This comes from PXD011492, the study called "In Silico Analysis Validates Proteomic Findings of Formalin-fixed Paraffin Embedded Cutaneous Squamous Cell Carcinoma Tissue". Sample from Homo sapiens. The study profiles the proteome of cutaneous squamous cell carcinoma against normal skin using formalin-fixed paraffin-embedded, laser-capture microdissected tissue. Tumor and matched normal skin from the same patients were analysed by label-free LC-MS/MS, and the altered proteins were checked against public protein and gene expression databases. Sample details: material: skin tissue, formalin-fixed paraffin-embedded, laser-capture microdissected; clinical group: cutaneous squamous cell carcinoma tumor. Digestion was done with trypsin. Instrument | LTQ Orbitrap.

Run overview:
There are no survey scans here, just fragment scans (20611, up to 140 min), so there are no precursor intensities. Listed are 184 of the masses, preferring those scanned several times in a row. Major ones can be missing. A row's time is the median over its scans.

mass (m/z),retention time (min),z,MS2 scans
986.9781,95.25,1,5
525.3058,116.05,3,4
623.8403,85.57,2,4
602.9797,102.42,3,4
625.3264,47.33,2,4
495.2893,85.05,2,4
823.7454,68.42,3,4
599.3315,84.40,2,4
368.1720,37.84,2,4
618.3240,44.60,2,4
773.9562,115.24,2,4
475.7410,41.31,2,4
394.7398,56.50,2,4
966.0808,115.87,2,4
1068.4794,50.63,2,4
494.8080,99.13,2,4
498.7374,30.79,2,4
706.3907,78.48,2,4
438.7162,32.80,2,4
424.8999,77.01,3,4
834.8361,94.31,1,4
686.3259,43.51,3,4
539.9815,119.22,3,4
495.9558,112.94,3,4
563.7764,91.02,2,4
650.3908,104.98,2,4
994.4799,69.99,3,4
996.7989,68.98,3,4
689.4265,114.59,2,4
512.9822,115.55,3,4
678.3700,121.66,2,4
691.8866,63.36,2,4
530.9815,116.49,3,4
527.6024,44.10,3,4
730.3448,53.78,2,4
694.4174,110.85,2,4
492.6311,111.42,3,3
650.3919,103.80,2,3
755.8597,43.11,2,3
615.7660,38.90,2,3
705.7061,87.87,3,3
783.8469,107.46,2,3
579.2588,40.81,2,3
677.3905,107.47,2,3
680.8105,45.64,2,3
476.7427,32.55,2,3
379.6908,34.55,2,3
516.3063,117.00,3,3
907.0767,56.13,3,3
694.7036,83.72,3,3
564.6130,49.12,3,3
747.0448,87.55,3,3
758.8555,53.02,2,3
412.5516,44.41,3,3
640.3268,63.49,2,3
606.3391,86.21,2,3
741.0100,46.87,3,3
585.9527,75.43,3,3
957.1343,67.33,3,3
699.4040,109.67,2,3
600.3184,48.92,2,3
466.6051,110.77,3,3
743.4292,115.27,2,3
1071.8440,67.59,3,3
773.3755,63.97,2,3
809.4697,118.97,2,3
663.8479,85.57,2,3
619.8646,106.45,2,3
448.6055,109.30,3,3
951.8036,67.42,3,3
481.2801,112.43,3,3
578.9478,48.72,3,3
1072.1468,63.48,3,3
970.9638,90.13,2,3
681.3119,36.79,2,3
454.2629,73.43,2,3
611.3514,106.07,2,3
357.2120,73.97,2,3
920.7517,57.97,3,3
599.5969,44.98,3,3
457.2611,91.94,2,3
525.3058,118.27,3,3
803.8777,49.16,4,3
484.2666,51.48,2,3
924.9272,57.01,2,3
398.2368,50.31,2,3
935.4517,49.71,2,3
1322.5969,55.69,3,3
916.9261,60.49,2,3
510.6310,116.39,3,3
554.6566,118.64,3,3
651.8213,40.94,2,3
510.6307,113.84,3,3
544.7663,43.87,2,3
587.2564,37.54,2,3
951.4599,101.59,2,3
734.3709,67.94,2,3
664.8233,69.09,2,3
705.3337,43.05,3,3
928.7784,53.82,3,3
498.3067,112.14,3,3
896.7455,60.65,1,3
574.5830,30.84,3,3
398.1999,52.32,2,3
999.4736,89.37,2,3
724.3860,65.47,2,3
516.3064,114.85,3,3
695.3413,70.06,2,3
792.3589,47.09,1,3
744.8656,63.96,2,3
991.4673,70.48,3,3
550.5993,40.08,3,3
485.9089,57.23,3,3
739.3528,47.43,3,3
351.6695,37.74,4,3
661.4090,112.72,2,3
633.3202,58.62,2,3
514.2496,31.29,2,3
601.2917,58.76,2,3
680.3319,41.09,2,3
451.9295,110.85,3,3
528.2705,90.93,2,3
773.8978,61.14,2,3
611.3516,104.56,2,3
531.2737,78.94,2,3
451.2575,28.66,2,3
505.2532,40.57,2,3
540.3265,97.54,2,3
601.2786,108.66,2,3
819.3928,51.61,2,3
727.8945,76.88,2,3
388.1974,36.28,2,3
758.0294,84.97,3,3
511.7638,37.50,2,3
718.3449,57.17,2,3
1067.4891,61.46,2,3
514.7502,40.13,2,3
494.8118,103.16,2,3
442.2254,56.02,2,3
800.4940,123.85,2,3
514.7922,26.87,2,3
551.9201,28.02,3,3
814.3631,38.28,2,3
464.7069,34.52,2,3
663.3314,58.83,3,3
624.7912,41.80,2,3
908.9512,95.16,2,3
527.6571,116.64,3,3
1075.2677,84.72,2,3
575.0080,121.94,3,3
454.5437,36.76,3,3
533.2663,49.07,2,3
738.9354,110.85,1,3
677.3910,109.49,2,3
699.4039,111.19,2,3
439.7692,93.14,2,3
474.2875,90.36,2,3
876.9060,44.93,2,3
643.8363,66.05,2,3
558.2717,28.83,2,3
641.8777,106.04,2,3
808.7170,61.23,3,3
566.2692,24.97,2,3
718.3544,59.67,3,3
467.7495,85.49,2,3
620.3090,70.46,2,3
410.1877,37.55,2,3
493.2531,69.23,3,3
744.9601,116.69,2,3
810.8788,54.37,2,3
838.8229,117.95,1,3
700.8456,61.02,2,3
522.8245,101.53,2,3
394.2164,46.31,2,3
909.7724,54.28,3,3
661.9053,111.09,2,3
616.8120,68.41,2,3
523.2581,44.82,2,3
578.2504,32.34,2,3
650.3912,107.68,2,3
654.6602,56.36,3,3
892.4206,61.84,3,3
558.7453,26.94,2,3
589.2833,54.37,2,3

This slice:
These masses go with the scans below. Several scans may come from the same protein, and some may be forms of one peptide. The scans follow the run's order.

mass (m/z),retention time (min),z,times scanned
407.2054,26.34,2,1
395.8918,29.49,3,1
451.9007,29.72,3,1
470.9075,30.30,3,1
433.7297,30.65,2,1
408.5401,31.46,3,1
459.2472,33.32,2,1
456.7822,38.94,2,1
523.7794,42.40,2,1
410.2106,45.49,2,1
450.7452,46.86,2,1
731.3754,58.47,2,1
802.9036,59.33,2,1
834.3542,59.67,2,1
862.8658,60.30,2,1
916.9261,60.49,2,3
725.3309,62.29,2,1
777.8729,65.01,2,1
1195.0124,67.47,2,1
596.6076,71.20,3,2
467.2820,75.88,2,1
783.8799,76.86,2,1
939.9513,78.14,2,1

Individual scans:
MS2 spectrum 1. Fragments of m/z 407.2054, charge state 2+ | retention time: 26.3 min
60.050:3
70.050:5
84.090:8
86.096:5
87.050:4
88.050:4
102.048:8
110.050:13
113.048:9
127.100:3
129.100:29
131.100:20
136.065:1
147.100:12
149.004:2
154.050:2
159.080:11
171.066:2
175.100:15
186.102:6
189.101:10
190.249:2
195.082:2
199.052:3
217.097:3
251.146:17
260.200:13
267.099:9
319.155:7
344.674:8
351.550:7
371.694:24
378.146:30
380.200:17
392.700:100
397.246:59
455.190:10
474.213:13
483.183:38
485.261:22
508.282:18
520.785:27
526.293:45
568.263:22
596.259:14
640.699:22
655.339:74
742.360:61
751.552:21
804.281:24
Best candidate: ASEEHLK (confidence 0.99)
Interpreted peaks:
60.050:3 unassigned
70.050:5 unassigned
84.090:8 unassigned
86.096:5 L/I immonium
87.050:4 unassigned
88.050:4 unassigned
102.048:8 unassigned
110.050:13 unassigned
113.048:9 unassigned
127.100:3 unassigned
129.100:29 y1-H2O
131.100:20 unassigned
136.065:1 unassigned
147.100:12 unassigned
149.004:2 unassigned
154.050:2 unassigned
159.080:11 b2
171.066:2 unassigned
175.100:15 unassigned
186.102:6 unassigned
189.101:10 unassigned
190.249:2 unassigned
195.082:2 unassigned
199.052:3 unassigned
217.097:3 unassigned
251.146:17 unassigned
260.200:13 y2
267.099:9 unassigned
319.155:7 unassigned
344.674:8 unassigned
351.550:7 unassigned
371.694:24 y6++
378.146:30 unassigned
380.200:17 unassigned
392.700:100 unassigned
397.246:59 y3
455.190:10 unassigned
474.213:13 unassigned
483.183:38 internal-SEEH
485.261:22 unassigned
508.282:18 y4-H2O
520.785:27 unassigned
526.293:45 y4
568.263:22 unassigned
596.259:14 unassigned
640.699:22 unassigned
655.339:74 y5
742.360:61 y6
751.552:21 unassigned
804.281:24 unassigned

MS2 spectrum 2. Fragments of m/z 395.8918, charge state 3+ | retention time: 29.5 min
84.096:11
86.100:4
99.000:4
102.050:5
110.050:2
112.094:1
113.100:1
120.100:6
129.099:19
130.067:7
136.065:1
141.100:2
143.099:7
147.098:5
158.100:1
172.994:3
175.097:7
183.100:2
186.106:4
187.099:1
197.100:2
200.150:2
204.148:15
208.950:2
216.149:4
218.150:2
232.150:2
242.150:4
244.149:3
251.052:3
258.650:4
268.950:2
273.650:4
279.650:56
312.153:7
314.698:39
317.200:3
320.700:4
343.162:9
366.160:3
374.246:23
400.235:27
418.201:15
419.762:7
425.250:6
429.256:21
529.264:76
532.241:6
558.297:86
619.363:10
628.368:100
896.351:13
Best candidate: SRISNLKDPR (confidence 0.40)
Interpreted peaks:
84.096:11 unassigned
86.100:4 unassigned
99.000:4 unassigned
102.050:5 unassigned
110.050:2 unassigned
112.094:1 unassigned
113.100:1 unassigned
120.100:6 unassigned
129.099:19 unassigned
130.067:7 unassigned
136.065:1 unassigned
141.100:2 unassigned
143.099:7 unassigned
147.098:5 unassigned
158.100:1 unassigned
172.994:3 unassigned
175.097:7 unassigned
183.100:2 unassigned
186.106:4 unassigned
187.099:1 unassigned
197.100:2 unassigned
200.150:2 unassigned
204.148:15 unassigned
208.950:2 unassigned
216.149:4 a2
218.150:2 unassigned
232.150:2 unassigned
242.150:4 unassigned
244.149:3 b2
251.052:3 unassigned
258.650:4 unassigned
268.950:2 unassigned
273.650:4 unassigned
279.650:56 b5++
312.153:7 unassigned
314.698:39 y5++
317.200:3 unassigned
320.700:4 unassigned
343.162:9 unassigned
366.160:3 unassigned
374.246:23 unassigned
400.235:27 b7++
418.201:15 unassigned
419.762:7 unassigned
425.250:6 unassigned
429.256:21 unassigned
529.264:76 unassigned
532.241:6 unassigned
558.297:86 b5
619.363:10 unassigned
628.368:100 y5
896.351:13 unassigned

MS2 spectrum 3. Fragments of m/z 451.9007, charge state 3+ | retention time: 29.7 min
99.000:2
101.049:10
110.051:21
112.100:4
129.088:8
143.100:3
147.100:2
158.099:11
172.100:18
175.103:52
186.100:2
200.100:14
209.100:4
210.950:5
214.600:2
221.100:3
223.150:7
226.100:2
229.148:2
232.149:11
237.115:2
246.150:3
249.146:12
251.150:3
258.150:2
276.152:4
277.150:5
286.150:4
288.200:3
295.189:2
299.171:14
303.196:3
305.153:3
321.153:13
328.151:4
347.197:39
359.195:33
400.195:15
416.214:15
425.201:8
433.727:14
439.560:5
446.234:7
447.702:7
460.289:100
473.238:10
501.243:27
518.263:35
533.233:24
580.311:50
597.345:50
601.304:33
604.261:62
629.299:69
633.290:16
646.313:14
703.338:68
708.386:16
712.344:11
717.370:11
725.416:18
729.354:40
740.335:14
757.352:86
Best candidate: RENTQQHITAR (confidence 0.99)
Interpreted peaks:
99.000:2 unassigned
101.049:10 unassigned
110.051:21 unassigned
112.100:4 unassigned
129.088:8 unassigned
143.100:3 unassigned
147.100:2 unassigned
158.099:11 y1-NH3
172.100:18 unassigned
175.103:52 unassigned
186.100:2 unassigned
200.100:14 unassigned
209.100:4 unassigned
210.950:5 unassigned
214.600:2 unassigned
221.100:3 unassigned
223.150:7 internal-HI-CO
226.100:2 unassigned
229.148:2 unassigned
232.149:11 unassigned
237.115:2 unassigned
246.150:3 y2
249.146:12 unassigned
251.150:3 internal-HI
258.150:2 a2
276.152:4 unassigned
277.150:5 unassigned
286.150:4 b2
288.200:3 unassigned
295.189:2 unassigned
299.171:14 y5++
303.196:3 unassigned
305.153:3 unassigned
321.153:13 unassigned
328.151:4 unassigned
347.197:39 y3
359.195:33 unassigned
400.195:15 b3
416.214:15 unassigned
425.201:8 unassigned
433.727:14 unassigned
439.560:5 unassigned
446.234:7 precursor-NH3+++
447.702:7 b7++
460.289:100 y4
473.238:10 a4
501.243:27 b4
518.263:35 unassigned
533.233:24 unassigned
580.311:50 y5-NH3
597.345:50 y5
601.304:33 a5
604.261:62 unassigned
629.299:69 b5
633.290:16 unassigned
646.313:14 unassigned
703.338:68 unassigned
708.386:16 y6-NH3
712.344:11 unassigned
717.370:11 unassigned
725.416:18 y6
729.354:40 a6
740.335:14 b6-NH3
757.352:86 b6

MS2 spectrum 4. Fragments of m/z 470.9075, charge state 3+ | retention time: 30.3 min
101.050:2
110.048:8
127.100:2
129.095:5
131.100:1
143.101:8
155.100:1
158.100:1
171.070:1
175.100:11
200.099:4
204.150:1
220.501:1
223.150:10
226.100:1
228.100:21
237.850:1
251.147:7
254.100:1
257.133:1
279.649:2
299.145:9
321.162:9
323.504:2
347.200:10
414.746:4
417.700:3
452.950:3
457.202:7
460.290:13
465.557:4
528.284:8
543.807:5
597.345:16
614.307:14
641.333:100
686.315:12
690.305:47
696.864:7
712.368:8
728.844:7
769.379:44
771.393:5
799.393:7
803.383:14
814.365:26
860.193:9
Against scan 3, the neutral mass is about 57.02 Da heavier. Recurring here: that scan's y3, y4 and y5. Shifted by that mass: that scan's b5 to 686.32, b6 to 814.37.
Best candidate: (cam)-RENTQQHITAR (confidence 0.50); else RE(cam)NTQQHITAR (confidence 0.15)
Too few site-determining ions to place the modification firmly.
Interpreted peaks (best match):
101.050:2 unassigned
110.048:8 unassigned
127.100:2 unassigned
129.095:5 unassigned
131.100:1 unassigned
143.101:8 unassigned
155.100:1 unassigned
158.100:1 unassigned
171.070:1 unassigned
175.100:11 unassigned
200.099:4 unassigned
204.150:1 unassigned
220.501:1 unassigned
223.150:10 unassigned
226.100:1 unassigned
228.100:21 unassigned
237.850:1 unassigned
251.147:7 unassigned
254.100:1 unassigned
257.133:1 unassigned
279.649:2 unassigned
299.145:9 unassigned
321.162:9 unassigned
323.504:2 unassigned
347.200:10 y3
414.746:4 unassigned
417.700:3 unassigned
452.950:3 unassigned
457.202:7 b3
460.290:13 y4
465.557:4 unassigned
528.284:8 unassigned
543.807:5 unassigned
597.345:16 y5
614.307:14 unassigned
641.333:100 unassigned
686.315:12 b5
690.305:47 unassigned
696.864:7 unassigned
712.368:8 unassigned
728.844:7 unassigned
769.379:44 unassigned
771.393:5 unassigned
799.393:7 unassigned
803.383:14 unassigned
814.365:26 b6
860.193:9 unassigned

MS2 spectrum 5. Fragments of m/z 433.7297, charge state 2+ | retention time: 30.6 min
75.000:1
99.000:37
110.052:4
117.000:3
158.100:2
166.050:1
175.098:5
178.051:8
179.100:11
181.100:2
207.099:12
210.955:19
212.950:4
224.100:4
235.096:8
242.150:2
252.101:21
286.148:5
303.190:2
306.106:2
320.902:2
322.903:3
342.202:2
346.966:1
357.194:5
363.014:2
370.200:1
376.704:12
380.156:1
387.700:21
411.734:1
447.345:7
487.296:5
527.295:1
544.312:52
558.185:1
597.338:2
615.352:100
Best candidate: HGGAGSPRK (confidence 0.85)
Interpreted peaks:
75.000:1 unassigned
99.000:37 unassigned
110.052:4 unassigned
117.000:3 unassigned
158.100:2 unassigned
166.050:1 unassigned
175.098:5 unassigned
178.051:8 unassigned
179.100:11 unassigned
181.100:2 unassigned
207.099:12 unassigned
210.955:19 unassigned
212.950:4 unassigned
224.100:4 unassigned
235.096:8 unassigned
242.150:2 unassigned
252.101:21 b3
286.148:5 unassigned
303.190:2 unassigned
306.106:2 unassigned
320.902:2 unassigned
322.903:3 unassigned
342.202:2 unassigned
346.966:1 unassigned
357.194:5 unassigned
363.014:2 unassigned
370.200:1 unassigned
376.704:12 unassigned
380.156:1 b5
387.700:21 unassigned
411.734:1 unassigned
447.345:7 unassigned
487.296:5 y4
527.295:1 y5-NH3
544.312:52 y5
558.185:1 unassigned
597.338:2 y6-H2O
615.352:100 y6

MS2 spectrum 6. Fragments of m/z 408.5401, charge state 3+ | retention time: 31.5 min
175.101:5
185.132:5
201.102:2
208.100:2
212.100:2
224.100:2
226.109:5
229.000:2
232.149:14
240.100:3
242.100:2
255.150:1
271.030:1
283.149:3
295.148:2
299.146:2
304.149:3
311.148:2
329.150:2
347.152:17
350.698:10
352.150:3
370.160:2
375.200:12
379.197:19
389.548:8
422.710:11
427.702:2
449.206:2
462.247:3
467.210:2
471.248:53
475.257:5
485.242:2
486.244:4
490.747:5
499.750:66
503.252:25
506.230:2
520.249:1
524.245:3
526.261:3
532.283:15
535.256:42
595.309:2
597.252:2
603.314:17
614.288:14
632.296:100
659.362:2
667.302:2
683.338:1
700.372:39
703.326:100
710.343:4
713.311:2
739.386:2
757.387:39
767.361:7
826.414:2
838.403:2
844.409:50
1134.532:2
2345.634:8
Best candidate: GPAGPSGPAGKDGR (confidence 0.99)
Interpreted peaks:
175.101:5 unassigned
185.132:5 unassigned
201.102:2 unassigned
208.100:2 b3-H2O
212.100:2 unassigned
224.100:2 unassigned
226.109:5 b3
229.000:2 unassigned
232.149:14 y2
240.100:3 unassigned
242.100:2 unassigned
255.150:1 unassigned
271.030:1 unassigned
283.149:3 b4
295.148:2 unassigned
299.146:2 unassigned
304.149:3 unassigned
311.148:2 unassigned
329.150:2 y3-H2O
347.152:17 y3
350.698:10 y7++
352.150:3 unassigned
370.160:2 unassigned
375.200:12 unassigned
379.197:19 y8++
389.548:8 unassigned
422.710:11 y9++
427.702:2 unassigned
449.206:2 b6-H2O
462.247:3 y10-H2O++
467.210:2 b6
471.248:53 y10++
475.257:5 y4
485.242:2 unassigned
486.244:4 unassigned
490.747:5 y11-H2O++
499.750:66 y11++
503.252:25 unassigned
506.230:2 b7-H2O
520.249:1 unassigned
524.245:3 b7
526.261:3 y12-H2O++
532.283:15 y5
535.256:42 y12++
595.309:2 unassigned
597.252:2 unassigned
603.314:17 y6
614.288:14 unassigned
632.296:100 unassigned
659.362:2 unassigned
667.302:2 unassigned
683.338:1 y7-NH3
700.372:39 y7
703.326:100 unassigned
710.343:4 unassigned
713.311:2 unassigned
739.386:2 y8-H2O
757.387:39 y8
767.361:7 unassigned
826.414:2 y9-H2O
838.403:2 unassigned
844.409:50 y9
1134.532:2 unassigned
2345.634:8 unassigned

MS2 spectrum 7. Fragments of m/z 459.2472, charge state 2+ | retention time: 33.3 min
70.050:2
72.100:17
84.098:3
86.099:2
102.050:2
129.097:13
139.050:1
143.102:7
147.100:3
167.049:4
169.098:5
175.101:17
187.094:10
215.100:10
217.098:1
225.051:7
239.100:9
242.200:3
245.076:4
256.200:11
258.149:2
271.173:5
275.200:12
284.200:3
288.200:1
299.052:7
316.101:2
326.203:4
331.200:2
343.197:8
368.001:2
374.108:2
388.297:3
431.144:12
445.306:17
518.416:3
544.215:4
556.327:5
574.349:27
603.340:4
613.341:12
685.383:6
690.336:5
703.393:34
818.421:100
Best candidate: VDEEGLKK (confidence 0.99)
Interpreted peaks:
70.050:2 unassigned
72.100:17 unassigned
84.098:3 unassigned
86.099:2 L/I immonium
102.050:2 unassigned
129.097:13 unassigned
139.050:1 unassigned
143.102:7 unassigned
147.100:3 unassigned
167.049:4 unassigned
169.098:5 unassigned
175.101:17 unassigned
187.094:10 unassigned
215.100:10 b2
217.098:1 unassigned
225.051:7 unassigned
239.100:9 unassigned
242.200:3 unassigned
245.076:4 internal-DE
256.200:11 unassigned
258.149:2 unassigned
271.173:5 unassigned
275.200:12 y2
284.200:3 unassigned
288.200:1 unassigned
299.052:7 unassigned
316.101:2 unassigned
326.203:4 unassigned
331.200:2 unassigned
343.197:8 y6-H2O++
368.001:2 unassigned
374.108:2 unassigned
388.297:3 y3
431.144:12 unassigned
445.306:17 y4
518.416:3 unassigned
544.215:4 unassigned
556.327:5 y5-H2O
574.349:27 y5
603.340:4 unassigned
613.341:12 unassigned
685.383:6 y6-H2O
690.336:5 unassigned
703.393:34 y6
818.421:100 y7

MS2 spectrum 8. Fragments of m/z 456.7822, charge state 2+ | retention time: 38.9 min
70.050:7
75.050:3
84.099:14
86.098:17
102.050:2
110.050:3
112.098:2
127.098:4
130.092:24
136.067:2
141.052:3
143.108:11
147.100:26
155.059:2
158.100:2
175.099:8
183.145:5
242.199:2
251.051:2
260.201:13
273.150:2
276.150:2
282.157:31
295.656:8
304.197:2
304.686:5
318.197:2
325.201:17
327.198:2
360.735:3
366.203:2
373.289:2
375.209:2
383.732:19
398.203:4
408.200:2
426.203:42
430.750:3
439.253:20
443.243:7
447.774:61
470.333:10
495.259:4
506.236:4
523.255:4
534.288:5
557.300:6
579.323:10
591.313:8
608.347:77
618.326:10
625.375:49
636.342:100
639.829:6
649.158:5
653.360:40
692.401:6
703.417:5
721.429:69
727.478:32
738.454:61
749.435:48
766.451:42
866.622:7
Best candidate: (cam)-QTRPILK (confidence 0.75)
Interpreted peaks:
70.050:7 unassigned
75.050:3 unassigned
84.099:14 unassigned
86.098:17 L/I immonium
102.050:2 unassigned
110.050:3 unassigned
112.098:2 unassigned
127.098:4 unassigned
130.092:24 unassigned
136.067:2 unassigned
141.052:3 unassigned
143.108:11 unassigned
147.100:26 unassigned
155.059:2 unassigned
158.100:2 unassigned
175.099:8 unassigned
183.145:5 unassigned
242.199:2 unassigned
251.051:2 unassigned
260.201:13 y2
273.150:2 unassigned
276.150:2 unassigned
282.157:31 unassigned
295.656:8 unassigned
304.197:2 unassigned
304.686:5 unassigned
318.197:2 b5-H2O++
325.201:17 unassigned
327.198:2 b5++
360.735:3 unassigned
366.203:2 unassigned
373.289:2 y3
375.209:2 b6-NH3++
383.732:19 b6++
398.203:4 unassigned
408.200:2 unassigned
426.203:42 b3-NH3
430.750:3 unassigned
439.253:20 unassigned
443.243:7 b3
447.774:61 precursor-H2O++
470.333:10 y4
495.259:4 unassigned
506.236:4 unassigned
523.255:4 b4-NH3
534.288:5 unassigned
557.300:6 unassigned
579.323:10 unassigned
591.313:8 unassigned
608.347:77 unassigned
618.326:10 unassigned
625.375:49 a5
636.342:100 b5-NH3
639.829:6 unassigned
649.158:5 unassigned
653.360:40 b5
692.401:6 unassigned
703.417:5 unassigned
721.429:69 unassigned
727.478:32 y6
738.454:61 a6
749.435:48 b6-NH3
766.451:42 b6
866.622:7 unassigned

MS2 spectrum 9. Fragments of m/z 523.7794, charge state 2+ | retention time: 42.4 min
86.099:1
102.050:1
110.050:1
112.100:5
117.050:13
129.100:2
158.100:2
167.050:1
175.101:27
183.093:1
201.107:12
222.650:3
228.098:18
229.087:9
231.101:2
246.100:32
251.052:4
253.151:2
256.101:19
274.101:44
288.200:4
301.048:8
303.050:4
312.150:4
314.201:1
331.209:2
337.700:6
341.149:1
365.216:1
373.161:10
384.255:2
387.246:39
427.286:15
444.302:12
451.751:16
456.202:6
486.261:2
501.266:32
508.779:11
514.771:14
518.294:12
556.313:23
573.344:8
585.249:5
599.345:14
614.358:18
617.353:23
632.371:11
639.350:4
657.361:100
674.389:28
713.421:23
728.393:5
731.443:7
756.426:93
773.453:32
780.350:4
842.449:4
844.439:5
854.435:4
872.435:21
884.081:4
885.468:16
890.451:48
Best candidate: (cam)-SEVTELRR (confidence 0.85)
Interpreted peaks:
86.099:1 L/I immonium
102.050:1 unassigned
110.050:1 unassigned
112.100:5 unassigned
117.050:13 unassigned
129.100:2 unassigned
158.100:2 unassigned
167.050:1 unassigned
175.101:27 unassigned
183.093:1 unassigned
201.107:12 unassigned
222.650:3 unassigned
228.098:18 unassigned
229.087:9 unassigned
231.101:2 unassigned
246.100:32 a2
251.052:4 unassigned
253.151:2 unassigned
256.101:19 unassigned
274.101:44 b2
288.200:4 unassigned
301.048:8 unassigned
303.050:4 unassigned
312.150:4 unassigned
314.201:1 unassigned
331.209:2 y2
337.700:6 y5++
341.149:1 unassigned
365.216:1 unassigned
373.161:10 b3
384.255:2 unassigned
387.246:39 unassigned
427.286:15 y3-NH3
444.302:12 y3
451.751:16 y7++
456.202:6 b4-H2O
486.261:2 unassigned
501.266:32 unassigned
508.779:11 unassigned
514.771:14 precursor-H2O++
518.294:12 unassigned
556.313:23 y4-NH3
573.344:8 y4
585.249:5 b5-H2O
599.345:14 unassigned
614.358:18 unassigned
617.353:23 unassigned
632.371:11 unassigned
639.350:4 unassigned
657.361:100 y5-NH3
674.389:28 y5
713.421:23 unassigned
728.393:5 unassigned
731.443:7 unassigned
756.426:93 y6-NH3
773.453:32 y6
780.350:4 unassigned
842.449:4 unassigned
844.439:5 a7
854.435:4 b7-H2O
872.435:21 b7
884.081:4 unassigned
885.468:16 y7-NH3
890.451:48 unassigned

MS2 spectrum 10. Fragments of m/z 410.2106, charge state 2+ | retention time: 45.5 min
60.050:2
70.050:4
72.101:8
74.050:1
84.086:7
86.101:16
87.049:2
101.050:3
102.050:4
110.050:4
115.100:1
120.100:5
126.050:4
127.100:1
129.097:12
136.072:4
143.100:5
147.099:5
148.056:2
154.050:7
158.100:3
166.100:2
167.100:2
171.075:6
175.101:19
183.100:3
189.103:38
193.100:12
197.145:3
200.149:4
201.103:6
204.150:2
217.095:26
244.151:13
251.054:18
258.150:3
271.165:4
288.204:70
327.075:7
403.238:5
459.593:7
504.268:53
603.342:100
Best candidate: SEVTDLR (confidence 0.80)
Interpreted peaks:
60.050:2 unassigned
70.050:4 unassigned
72.101:8 unassigned
74.050:1 unassigned
84.086:7 unassigned
86.101:16 unassigned
87.049:2 unassigned
101.050:3 unassigned
102.050:4 unassigned
110.050:4 unassigned
115.100:1 unassigned
120.100:5 unassigned
126.050:4 unassigned
127.100:1 unassigned
129.097:12 unassigned
136.072:4 unassigned
143.100:5 unassigned
147.099:5 unassigned
148.056:2 unassigned
154.050:7 unassigned
158.100:3 unassigned
166.100:2 unassigned
167.100:2 unassigned
171.075:6 unassigned
175.101:19 unassigned
183.100:3 unassigned
189.103:38 unassigned
193.100:12 unassigned
197.145:3 unassigned
200.149:4 unassigned
201.103:6 unassigned
204.150:2 unassigned
217.095:26 unassigned
244.151:13 unassigned
251.054:18 unassigned
258.150:3 unassigned
271.165:4 unassigned
288.204:70 y2
327.075:7 unassigned
403.238:5 y3
459.593:7 unassigned
504.268:53 y4
603.342:100 y5

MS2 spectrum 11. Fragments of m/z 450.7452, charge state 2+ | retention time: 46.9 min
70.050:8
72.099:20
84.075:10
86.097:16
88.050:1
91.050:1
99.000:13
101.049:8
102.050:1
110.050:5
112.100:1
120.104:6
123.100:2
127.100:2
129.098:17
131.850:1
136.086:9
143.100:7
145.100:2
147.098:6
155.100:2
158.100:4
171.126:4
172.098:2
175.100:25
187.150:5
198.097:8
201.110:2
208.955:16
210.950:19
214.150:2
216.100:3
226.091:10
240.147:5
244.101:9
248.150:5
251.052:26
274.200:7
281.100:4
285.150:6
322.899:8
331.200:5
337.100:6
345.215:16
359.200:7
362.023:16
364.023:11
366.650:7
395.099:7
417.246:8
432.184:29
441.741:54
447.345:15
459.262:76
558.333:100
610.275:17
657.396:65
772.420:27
Best candidate: QDVVNAVR (confidence 0.99)
Interpreted peaks:
70.050:8 unassigned
72.099:20 unassigned
84.075:10 unassigned
86.097:16 unassigned
88.050:1 unassigned
91.050:1 unassigned
99.000:13 unassigned
101.049:8 unassigned
102.050:1 unassigned
110.050:5 unassigned
112.100:1 unassigned
120.104:6 unassigned
123.100:2 unassigned
127.100:2 unassigned
129.098:17 unassigned
131.850:1 unassigned
136.086:9 unassigned
143.100:7 unassigned
145.100:2 unassigned
147.098:6 unassigned
155.100:2 unassigned
158.100:4 unassigned
171.126:4 unassigned
172.098:2 unassigned
175.100:25 unassigned
187.150:5 unassigned
198.097:8 unassigned
201.110:2 unassigned
208.955:16 unassigned
210.950:19 unassigned
214.150:2 unassigned
216.100:3 a2
226.091:10 unassigned
240.147:5 unassigned
244.101:9 unassigned
248.150:5 unassigned
251.052:26 unassigned
274.200:7 unassigned
281.100:4 unassigned
285.150:6 internal-VNA
322.899:8 unassigned
331.200:5 unassigned
337.100:6 unassigned
345.215:16 y3
359.200:7 unassigned
362.023:16 unassigned
364.023:11 unassigned
366.650:7 unassigned
395.099:7 unassigned
417.246:8 unassigned
432.184:29 unassigned
441.741:54 precursor-H2O++
447.345:15 unassigned
459.262:76 y4
558.333:100 y5
610.275:17 b6-NH3
657.396:65 y6
772.420:27 y7

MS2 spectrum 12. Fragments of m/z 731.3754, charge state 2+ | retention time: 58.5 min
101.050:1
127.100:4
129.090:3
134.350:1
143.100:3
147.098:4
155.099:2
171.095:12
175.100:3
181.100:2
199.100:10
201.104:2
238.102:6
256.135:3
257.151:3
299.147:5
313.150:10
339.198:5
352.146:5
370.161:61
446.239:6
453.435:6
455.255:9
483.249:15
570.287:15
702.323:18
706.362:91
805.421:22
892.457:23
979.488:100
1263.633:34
Best candidate: (+26)-ATGGGLSSVGGGSSTIK (confidence 0.90)
Interpreted peaks:
101.050:1 unassigned
127.100:4 unassigned
129.090:3 unassigned
134.350:1 unassigned
143.100:3 unassigned
147.098:4 unassigned
155.099:2 unassigned
171.095:12 unassigned
175.100:3 unassigned
181.100:2 b2-H2O
199.100:10 b2
201.104:2 unassigned
238.102:6 unassigned
256.135:3 b3
257.151:3 unassigned
299.147:5 unassigned
313.150:10 b4
339.198:5 unassigned
352.146:5 b5-H2O
370.161:61 b5
446.239:6 unassigned
453.435:6 unassigned
455.255:9 a6
483.249:15 b6
570.287:15 b7
702.323:18 unassigned
706.362:91 y8
805.421:22 y9
892.457:23 y10
979.488:100 y11
1263.633:34 y15

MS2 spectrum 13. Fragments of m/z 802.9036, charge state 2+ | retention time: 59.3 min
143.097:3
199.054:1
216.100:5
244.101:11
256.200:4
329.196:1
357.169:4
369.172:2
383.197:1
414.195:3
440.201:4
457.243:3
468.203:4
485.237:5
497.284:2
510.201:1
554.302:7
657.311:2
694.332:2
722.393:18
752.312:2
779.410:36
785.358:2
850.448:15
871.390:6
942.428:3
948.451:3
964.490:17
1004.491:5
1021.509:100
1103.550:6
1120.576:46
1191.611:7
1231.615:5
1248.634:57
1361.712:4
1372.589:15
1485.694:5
Best candidate: (cam)-GEIGAVGNAGPAGPAGPR (confidence 0.45); else GE(cam)IGAVGNAGPAGPAGPR (confidence 0.20)
Too few site-determining ions to place the modification firmly.
Interpreted peaks (best match):
143.097:3 unassigned
199.054:1 unassigned
216.100:5 a2
244.101:11 unassigned
256.200:4 unassigned
329.196:1 y3
357.169:4 b3
369.172:2 unassigned
383.197:1 y4-NH3
414.195:3 b4
440.201:4 unassigned
457.243:3 a5
468.203:4 unassigned
485.237:5 b5
497.284:2 y5
510.201:1 unassigned
554.302:7 y6
657.311:2 unassigned
694.332:2 unassigned
722.393:18 y8
752.312:2 unassigned
779.410:36 y9
785.358:2 unassigned
850.448:15 y10
871.390:6 unassigned
942.428:3 unassigned
948.451:3 unassigned
964.490:17 y11
1004.491:5 y12-NH3
1021.509:100 y12
1103.550:6 y13-NH3
1120.576:46 y13
1191.611:7 y14
1231.615:5 y15-NH3
1248.634:57 y15
1361.712:4 y16
1372.589:15 unassigned
1485.694:5 unassigned

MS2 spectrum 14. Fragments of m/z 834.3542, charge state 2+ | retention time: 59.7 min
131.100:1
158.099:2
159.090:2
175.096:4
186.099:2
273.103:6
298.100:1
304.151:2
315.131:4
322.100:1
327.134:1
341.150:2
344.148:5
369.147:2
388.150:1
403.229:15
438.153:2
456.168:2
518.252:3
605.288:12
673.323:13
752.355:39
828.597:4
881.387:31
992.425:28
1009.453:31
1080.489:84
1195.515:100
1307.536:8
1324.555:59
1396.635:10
Best candidate: SANAEDAQEFSDVER (confidence 0.99)
Interpreted peaks:
131.100:1 unassigned
158.099:2 unassigned
159.090:2 unassigned
175.096:4 unassigned
186.099:2 unassigned
273.103:6 unassigned
298.100:1 unassigned
304.151:2 unassigned
315.131:4 internal-NAE
322.100:1 unassigned
327.134:1 b4-NH3
341.150:2 unassigned
344.148:5 b4
369.147:2 unassigned
388.150:1 unassigned
403.229:15 y3
438.153:2 unassigned
456.168:2 b5-NH3
518.252:3 y4
605.288:12 y5
673.323:13 unassigned
752.355:39 y6
828.597:4 unassigned
881.387:31 y7
992.425:28 y8-NH3
1009.453:31 y8
1080.489:84 y9
1195.515:100 y10
1307.536:8 y11-NH3
1324.555:59 y11
1396.635:10 unassigned

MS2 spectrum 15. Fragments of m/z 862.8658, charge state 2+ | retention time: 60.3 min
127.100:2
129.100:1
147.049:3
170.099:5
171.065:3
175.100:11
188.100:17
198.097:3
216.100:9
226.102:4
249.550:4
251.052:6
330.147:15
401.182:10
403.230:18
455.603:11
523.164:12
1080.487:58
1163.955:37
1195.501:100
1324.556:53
Best candidate: (cam)-SANAEDAQEFSDVER (confidence 0.35)
Interpreted peaks:
127.100:2 unassigned
129.100:1 unassigned
147.049:3 unassigned
170.099:5 unassigned
171.065:3 unassigned
175.100:11 unassigned
188.100:17 a2
198.097:3 unassigned
216.100:9 b2
226.102:4 unassigned
249.550:4 unassigned
251.052:6 unassigned
330.147:15 b3
401.182:10 b4
403.230:18 y3
455.603:11 unassigned
523.164:12 unassigned
1080.487:58 y9
1163.955:37 unassigned
1195.501:100 y10
1324.556:53 y11

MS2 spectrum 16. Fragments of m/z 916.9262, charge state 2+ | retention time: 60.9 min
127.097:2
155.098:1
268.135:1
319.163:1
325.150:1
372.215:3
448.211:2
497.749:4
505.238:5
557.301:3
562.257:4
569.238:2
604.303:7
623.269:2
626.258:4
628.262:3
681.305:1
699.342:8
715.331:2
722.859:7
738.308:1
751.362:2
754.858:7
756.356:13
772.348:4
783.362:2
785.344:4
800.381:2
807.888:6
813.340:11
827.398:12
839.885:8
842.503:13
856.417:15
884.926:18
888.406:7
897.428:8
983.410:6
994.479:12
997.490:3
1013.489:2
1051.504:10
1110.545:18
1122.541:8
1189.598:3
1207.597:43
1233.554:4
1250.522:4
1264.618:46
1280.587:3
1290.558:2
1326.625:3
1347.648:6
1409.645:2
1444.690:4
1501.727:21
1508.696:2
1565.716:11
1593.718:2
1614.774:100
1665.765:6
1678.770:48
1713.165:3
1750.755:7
Best candidate: GPP(ox)GPM(ox)GPP(ox)GLAGPPGESGR (confidence 0.60); else GPP(ox)GP(ox)MGPP(ox)GLAGPPGESGR (confidence 0.15)
Too few site-determining ions to place the modification firmly.
Interpreted peaks (best match):
127.097:2 unassigned
155.098:1 unassigned
268.135:1 b3
319.163:1 y3
325.150:1 b4
372.215:3 unassigned
448.211:2 y4
497.749:4 unassigned
505.238:5 y5
557.301:3 unassigned
562.257:4 b7-CH4SO
569.238:2 b6
604.303:7 y13++
623.269:2 unassigned
626.258:4 b7
628.262:3 unassigned
681.305:1 y7-H2O
699.342:8 y7
715.331:2 unassigned
722.859:7 y16-CH4SO++
738.308:1 unassigned
751.362:2 y17-CH4SO++
754.858:7 y16++
756.356:13 y8
772.348:4 b9-CH4SO
783.362:2 y17++
785.344:4 unassigned
800.381:2 unassigned
807.888:6 y18-CH4SO++
813.340:11 unassigned
827.398:12 y9
839.885:8 y18++
842.503:13 unassigned
856.417:15 y19-CH4SO++
884.926:18 precursor-CH4SO++
888.406:7 y19++
897.428:8 unassigned
983.410:6 unassigned
994.479:12 unassigned
997.490:3 y11
1013.489:2 b12-CH4SO
1051.504:10 unassigned
1110.545:18 y12
1122.541:8 unassigned
1189.598:3 y13-H2O
1207.597:43 y13
1233.554:4 unassigned
1250.522:4 unassigned
1264.618:46 y14
1280.587:3 unassigned
1290.558:2 unassigned
1326.625:3 unassigned
1347.648:6 y15-CH4SO
1409.645:2 unassigned
1444.690:4 y16-CH4SO
1501.727:21 y17-CH4SO
1508.696:2 y16
1565.716:11 y17
1593.718:2 unassigned
1614.774:100 y18-CH4SO
1665.765:6 unassigned
1678.770:48 y18
1713.165:3 unassigned
1750.755:7 unassigned

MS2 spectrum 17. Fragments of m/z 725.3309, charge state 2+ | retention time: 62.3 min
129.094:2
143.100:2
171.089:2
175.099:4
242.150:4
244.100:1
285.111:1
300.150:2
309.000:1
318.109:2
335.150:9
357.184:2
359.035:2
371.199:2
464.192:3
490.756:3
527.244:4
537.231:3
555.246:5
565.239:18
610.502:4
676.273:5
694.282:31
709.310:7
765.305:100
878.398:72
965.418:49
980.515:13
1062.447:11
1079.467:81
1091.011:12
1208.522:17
Best candidate: AGLENSLAETEC(cam)R (confidence 0.99)
Interpreted peaks:
129.094:2 unassigned
143.100:2 unassigned
171.089:2 unassigned
175.099:4 unassigned
242.150:4 b3
244.100:1 unassigned
285.111:1 unassigned
300.150:2 internal-GLE
309.000:1 unassigned
318.109:2 unassigned
335.150:9 y2
357.184:2 unassigned
359.035:2 unassigned
371.199:2 b4
464.192:3 y3
490.756:3 unassigned
527.244:4 unassigned
537.231:3 unassigned
555.246:5 b6-NH3
565.239:18 y4
610.502:4 unassigned
676.273:5 y5-H2O
694.282:31 y5
709.310:7 unassigned
765.305:100 y6
878.398:72 y7
965.418:49 y8
980.515:13 unassigned
1062.447:11 y9-NH3
1079.467:81 y9
1091.011:12 unassigned
1208.522:17 y10

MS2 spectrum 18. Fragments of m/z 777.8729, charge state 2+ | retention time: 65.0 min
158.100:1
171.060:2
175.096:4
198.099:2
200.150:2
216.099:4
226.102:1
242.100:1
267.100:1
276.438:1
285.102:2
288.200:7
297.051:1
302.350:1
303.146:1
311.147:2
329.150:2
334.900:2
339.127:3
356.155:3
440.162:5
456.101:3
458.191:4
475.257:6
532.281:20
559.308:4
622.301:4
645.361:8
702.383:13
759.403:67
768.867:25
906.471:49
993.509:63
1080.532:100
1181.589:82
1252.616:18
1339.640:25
Best candidate: QSSATSSFGGLGGGSVR (confidence 0.99)
Interpreted peaks:
158.100:1 unassigned
171.060:2 unassigned
175.096:4 unassigned
198.099:2 unassigned
200.150:2 unassigned
216.099:4 b2
226.102:1 unassigned
242.100:1 unassigned
267.100:1 unassigned
276.438:1 unassigned
285.102:2 unassigned
288.200:7 unassigned
297.051:1 unassigned
302.350:1 unassigned
303.146:1 unassigned
311.147:2 unassigned
329.150:2 unassigned
334.900:2 unassigned
339.127:3 unassigned
356.155:3 b4-H2O
440.162:5 unassigned
456.101:3 unassigned
458.191:4 b5-NH3
475.257:6 y5
532.281:20 y6
559.308:4 unassigned
622.301:4 unassigned
645.361:8 y7
702.383:13 y8
759.403:67 y9
768.867:25 precursor-H2O++
906.471:49 y10
993.509:63 y11
1080.532:100 y12
1181.589:82 y13
1252.616:18 y14
1339.640:25 y15

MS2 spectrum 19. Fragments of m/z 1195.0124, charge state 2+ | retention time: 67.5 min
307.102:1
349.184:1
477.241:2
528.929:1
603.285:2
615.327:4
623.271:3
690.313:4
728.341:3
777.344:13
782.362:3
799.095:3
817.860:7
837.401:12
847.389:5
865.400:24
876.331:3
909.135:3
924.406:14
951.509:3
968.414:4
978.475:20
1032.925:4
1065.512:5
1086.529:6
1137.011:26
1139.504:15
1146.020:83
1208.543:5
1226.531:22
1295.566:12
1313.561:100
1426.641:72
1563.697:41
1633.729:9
Best candidate: no peptide assigned

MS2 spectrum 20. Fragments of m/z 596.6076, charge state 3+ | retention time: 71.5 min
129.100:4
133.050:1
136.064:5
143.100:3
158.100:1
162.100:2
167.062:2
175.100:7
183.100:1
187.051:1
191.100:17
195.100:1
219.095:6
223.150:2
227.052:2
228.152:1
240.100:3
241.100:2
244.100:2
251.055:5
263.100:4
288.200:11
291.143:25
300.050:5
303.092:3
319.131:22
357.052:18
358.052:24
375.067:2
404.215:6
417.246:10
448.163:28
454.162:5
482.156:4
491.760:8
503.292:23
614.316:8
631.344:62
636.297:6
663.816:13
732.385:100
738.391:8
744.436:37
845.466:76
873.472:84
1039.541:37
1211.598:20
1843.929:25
Best candidate: AFDQDGDGHITVDELR (confidence 0.99)
Interpreted peaks:
129.100:4 unassigned
133.050:1 unassigned
136.064:5 unassigned
143.100:3 unassigned
158.100:1 unassigned
162.100:2 unassigned
167.062:2 unassigned
175.100:7 unassigned
183.100:1 unassigned
187.051:1 unassigned
191.100:17 unassigned
195.100:1 unassigned
219.095:6 unassigned
223.150:2 unassigned
227.052:2 unassigned
228.152:1 unassigned
240.100:3 unassigned
241.100:2 unassigned
244.100:2 unassigned
251.055:5 unassigned
263.100:4 internal-FD
288.200:11 y2
291.143:25 unassigned
300.050:5 unassigned
303.092:3 unassigned
319.131:22 unassigned
357.052:18 unassigned
358.052:24 unassigned
375.067:2 unassigned
404.215:6 unassigned
417.246:10 y3
448.163:28 unassigned
454.162:5 unassigned
482.156:4 unassigned
491.760:8 y8++
503.292:23 unassigned
614.316:8 y5-NH3
631.344:62 y5
636.297:6 unassigned
663.816:13 y12++
732.385:100 y6
738.391:8 unassigned
744.436:37 unassigned
845.466:76 y7
873.472:84 unassigned
1039.541:37 y9
1211.598:20 y11
1843.929:25 unassigned

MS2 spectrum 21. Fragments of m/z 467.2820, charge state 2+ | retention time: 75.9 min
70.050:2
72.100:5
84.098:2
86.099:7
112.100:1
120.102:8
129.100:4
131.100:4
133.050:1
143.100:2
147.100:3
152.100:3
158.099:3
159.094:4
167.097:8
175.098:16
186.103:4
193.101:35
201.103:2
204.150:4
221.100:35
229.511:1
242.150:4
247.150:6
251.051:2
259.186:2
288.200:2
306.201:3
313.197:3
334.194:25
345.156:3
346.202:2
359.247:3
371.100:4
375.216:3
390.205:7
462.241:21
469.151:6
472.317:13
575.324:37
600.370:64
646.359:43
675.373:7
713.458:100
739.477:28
Best candidate: HPNIIALR (confidence 0.90)
Interpreted peaks:
70.050:2 unassigned
72.100:5 unassigned
84.098:2 unassigned
86.099:7 unassigned
112.100:1 unassigned
120.102:8 unassigned
129.100:4 unassigned
131.100:4 unassigned
133.050:1 unassigned
143.100:2 unassigned
147.100:3 unassigned
152.100:3 unassigned
158.099:3 unassigned
159.094:4 unassigned
167.097:8 unassigned
175.098:16 unassigned
186.103:4 unassigned
193.101:35 unassigned
201.103:2 unassigned
204.150:4 unassigned
221.100:35 unassigned
229.511:1 unassigned
242.150:4 unassigned
247.150:6 unassigned
251.051:2 unassigned
259.186:2 unassigned
288.200:2 y2
306.201:3 unassigned
313.197:3 unassigned
334.194:25 unassigned
345.156:3 unassigned
346.202:2 unassigned
359.247:3 unassigned
371.100:4 unassigned
375.216:3 unassigned
390.205:7 unassigned
462.241:21 b4
469.151:6 unassigned
472.317:13 y4
575.324:37 b5
600.370:64 unassigned
646.359:43 b6
675.373:7 unassigned
713.458:100 unassigned
739.477:28 unassigned

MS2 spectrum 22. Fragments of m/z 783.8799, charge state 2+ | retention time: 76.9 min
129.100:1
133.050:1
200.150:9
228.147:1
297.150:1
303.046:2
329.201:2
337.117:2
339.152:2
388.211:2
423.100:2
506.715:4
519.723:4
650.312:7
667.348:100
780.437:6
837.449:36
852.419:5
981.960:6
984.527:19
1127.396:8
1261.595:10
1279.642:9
Best candidate: no confident match

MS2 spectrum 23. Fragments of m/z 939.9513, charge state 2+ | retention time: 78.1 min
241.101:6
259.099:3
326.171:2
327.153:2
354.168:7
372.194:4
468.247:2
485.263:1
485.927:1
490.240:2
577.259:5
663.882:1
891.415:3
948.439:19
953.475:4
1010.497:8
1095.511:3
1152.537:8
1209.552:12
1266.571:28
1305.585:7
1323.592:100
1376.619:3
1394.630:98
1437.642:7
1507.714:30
Best candidate: (cam)-GGSLLAGGGGFGGGSLSGGGGSR (confidence 0.40)
Interpreted peaks:
241.101:6 unassigned
259.099:3 b3
326.171:2 unassigned
327.153:2 unassigned
354.168:7 b4-H2O
372.194:4 b4
468.247:2 unassigned
485.263:1 b5
485.927:1 unassigned
490.240:2 y6
577.259:5 y7
663.882:1 unassigned
891.415:3 y11
948.439:19 y12
953.475:4 unassigned
1010.497:8 unassigned
1095.511:3 y13
1152.537:8 y14
1209.552:12 y15
1266.571:28 y16
1305.585:7 y17-H2O
1323.592:100 y17
1376.619:3 y18-H2O
1394.630:98 y18
1437.642:7 unassigned
1507.714:30 y19

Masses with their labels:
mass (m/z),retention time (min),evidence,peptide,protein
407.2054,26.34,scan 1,ASEEHLK,NME2 (or a close relative)
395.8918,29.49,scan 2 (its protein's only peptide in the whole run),SRISNLKDPR (only a guess),"TCEA3, if the peptide is right (rests on one peptide)"
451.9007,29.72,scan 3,RENTQQHITAR,CTSG
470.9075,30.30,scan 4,(cam)-RENTQQHITAR (uncertain),"CTSG, if the peptide is right"
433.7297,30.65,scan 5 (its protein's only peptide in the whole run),HGGAGSPRK,CPEB2 (rests on one peptide)
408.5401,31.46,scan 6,GPAGPSGPAGKDGR,COL1A2
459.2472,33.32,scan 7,VDEEGLKK,S100A2
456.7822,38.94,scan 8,(cam)-QTRPILK (uncertain),"KRT16 (or a close relative), if the peptide is right"
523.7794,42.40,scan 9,(cam)-SEVTELRR,KRT16 (or a close relative)
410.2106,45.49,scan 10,SEVTDLR (uncertain),"KRT19 (or a close relative), if the peptide is right"
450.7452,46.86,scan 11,QDVVNAVR,COL6A3
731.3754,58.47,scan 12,(+26)-ATGGGLSSVGGGSSTIK,KRT6B (or a close relative)
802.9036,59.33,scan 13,(cam)-GEIGAVGNAGPAGPAGPR (only a guess),"COL1A2, if the peptide is right"
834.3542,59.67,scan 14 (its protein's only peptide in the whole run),SANAEDAQEFSDVER,S100A14 (rests on one peptide)
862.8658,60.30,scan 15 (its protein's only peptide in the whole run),(cam)-SANAEDAQEFSDVER (only a guess),"S100A14, if the peptide is right (rests on one peptide)"
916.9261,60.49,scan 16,GPP(ox)GPM(ox)GPP(ox)GLAGPPGESGR (uncertain),"COL1A1, if the peptide is right"
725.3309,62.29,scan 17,AGLENSLAETEC(cam)R,KRT15 (or a close relative)
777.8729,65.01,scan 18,QSSATSSFGGLGGGSVR,KRT19 (or a close relative)
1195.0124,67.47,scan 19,not assigned,-
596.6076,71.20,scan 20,AFDQDGDGHITVDELR,CALML5
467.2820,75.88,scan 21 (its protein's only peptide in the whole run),HPNIIALR,MAP3K10 (or a close relative) (rests on one peptide)
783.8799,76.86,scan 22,not assigned,-
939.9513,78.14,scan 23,(cam)-GGSLLAGGGGFGGGSLSGGGGSR (only a guess),"KRT15 (or a close relative), if the peptide is right"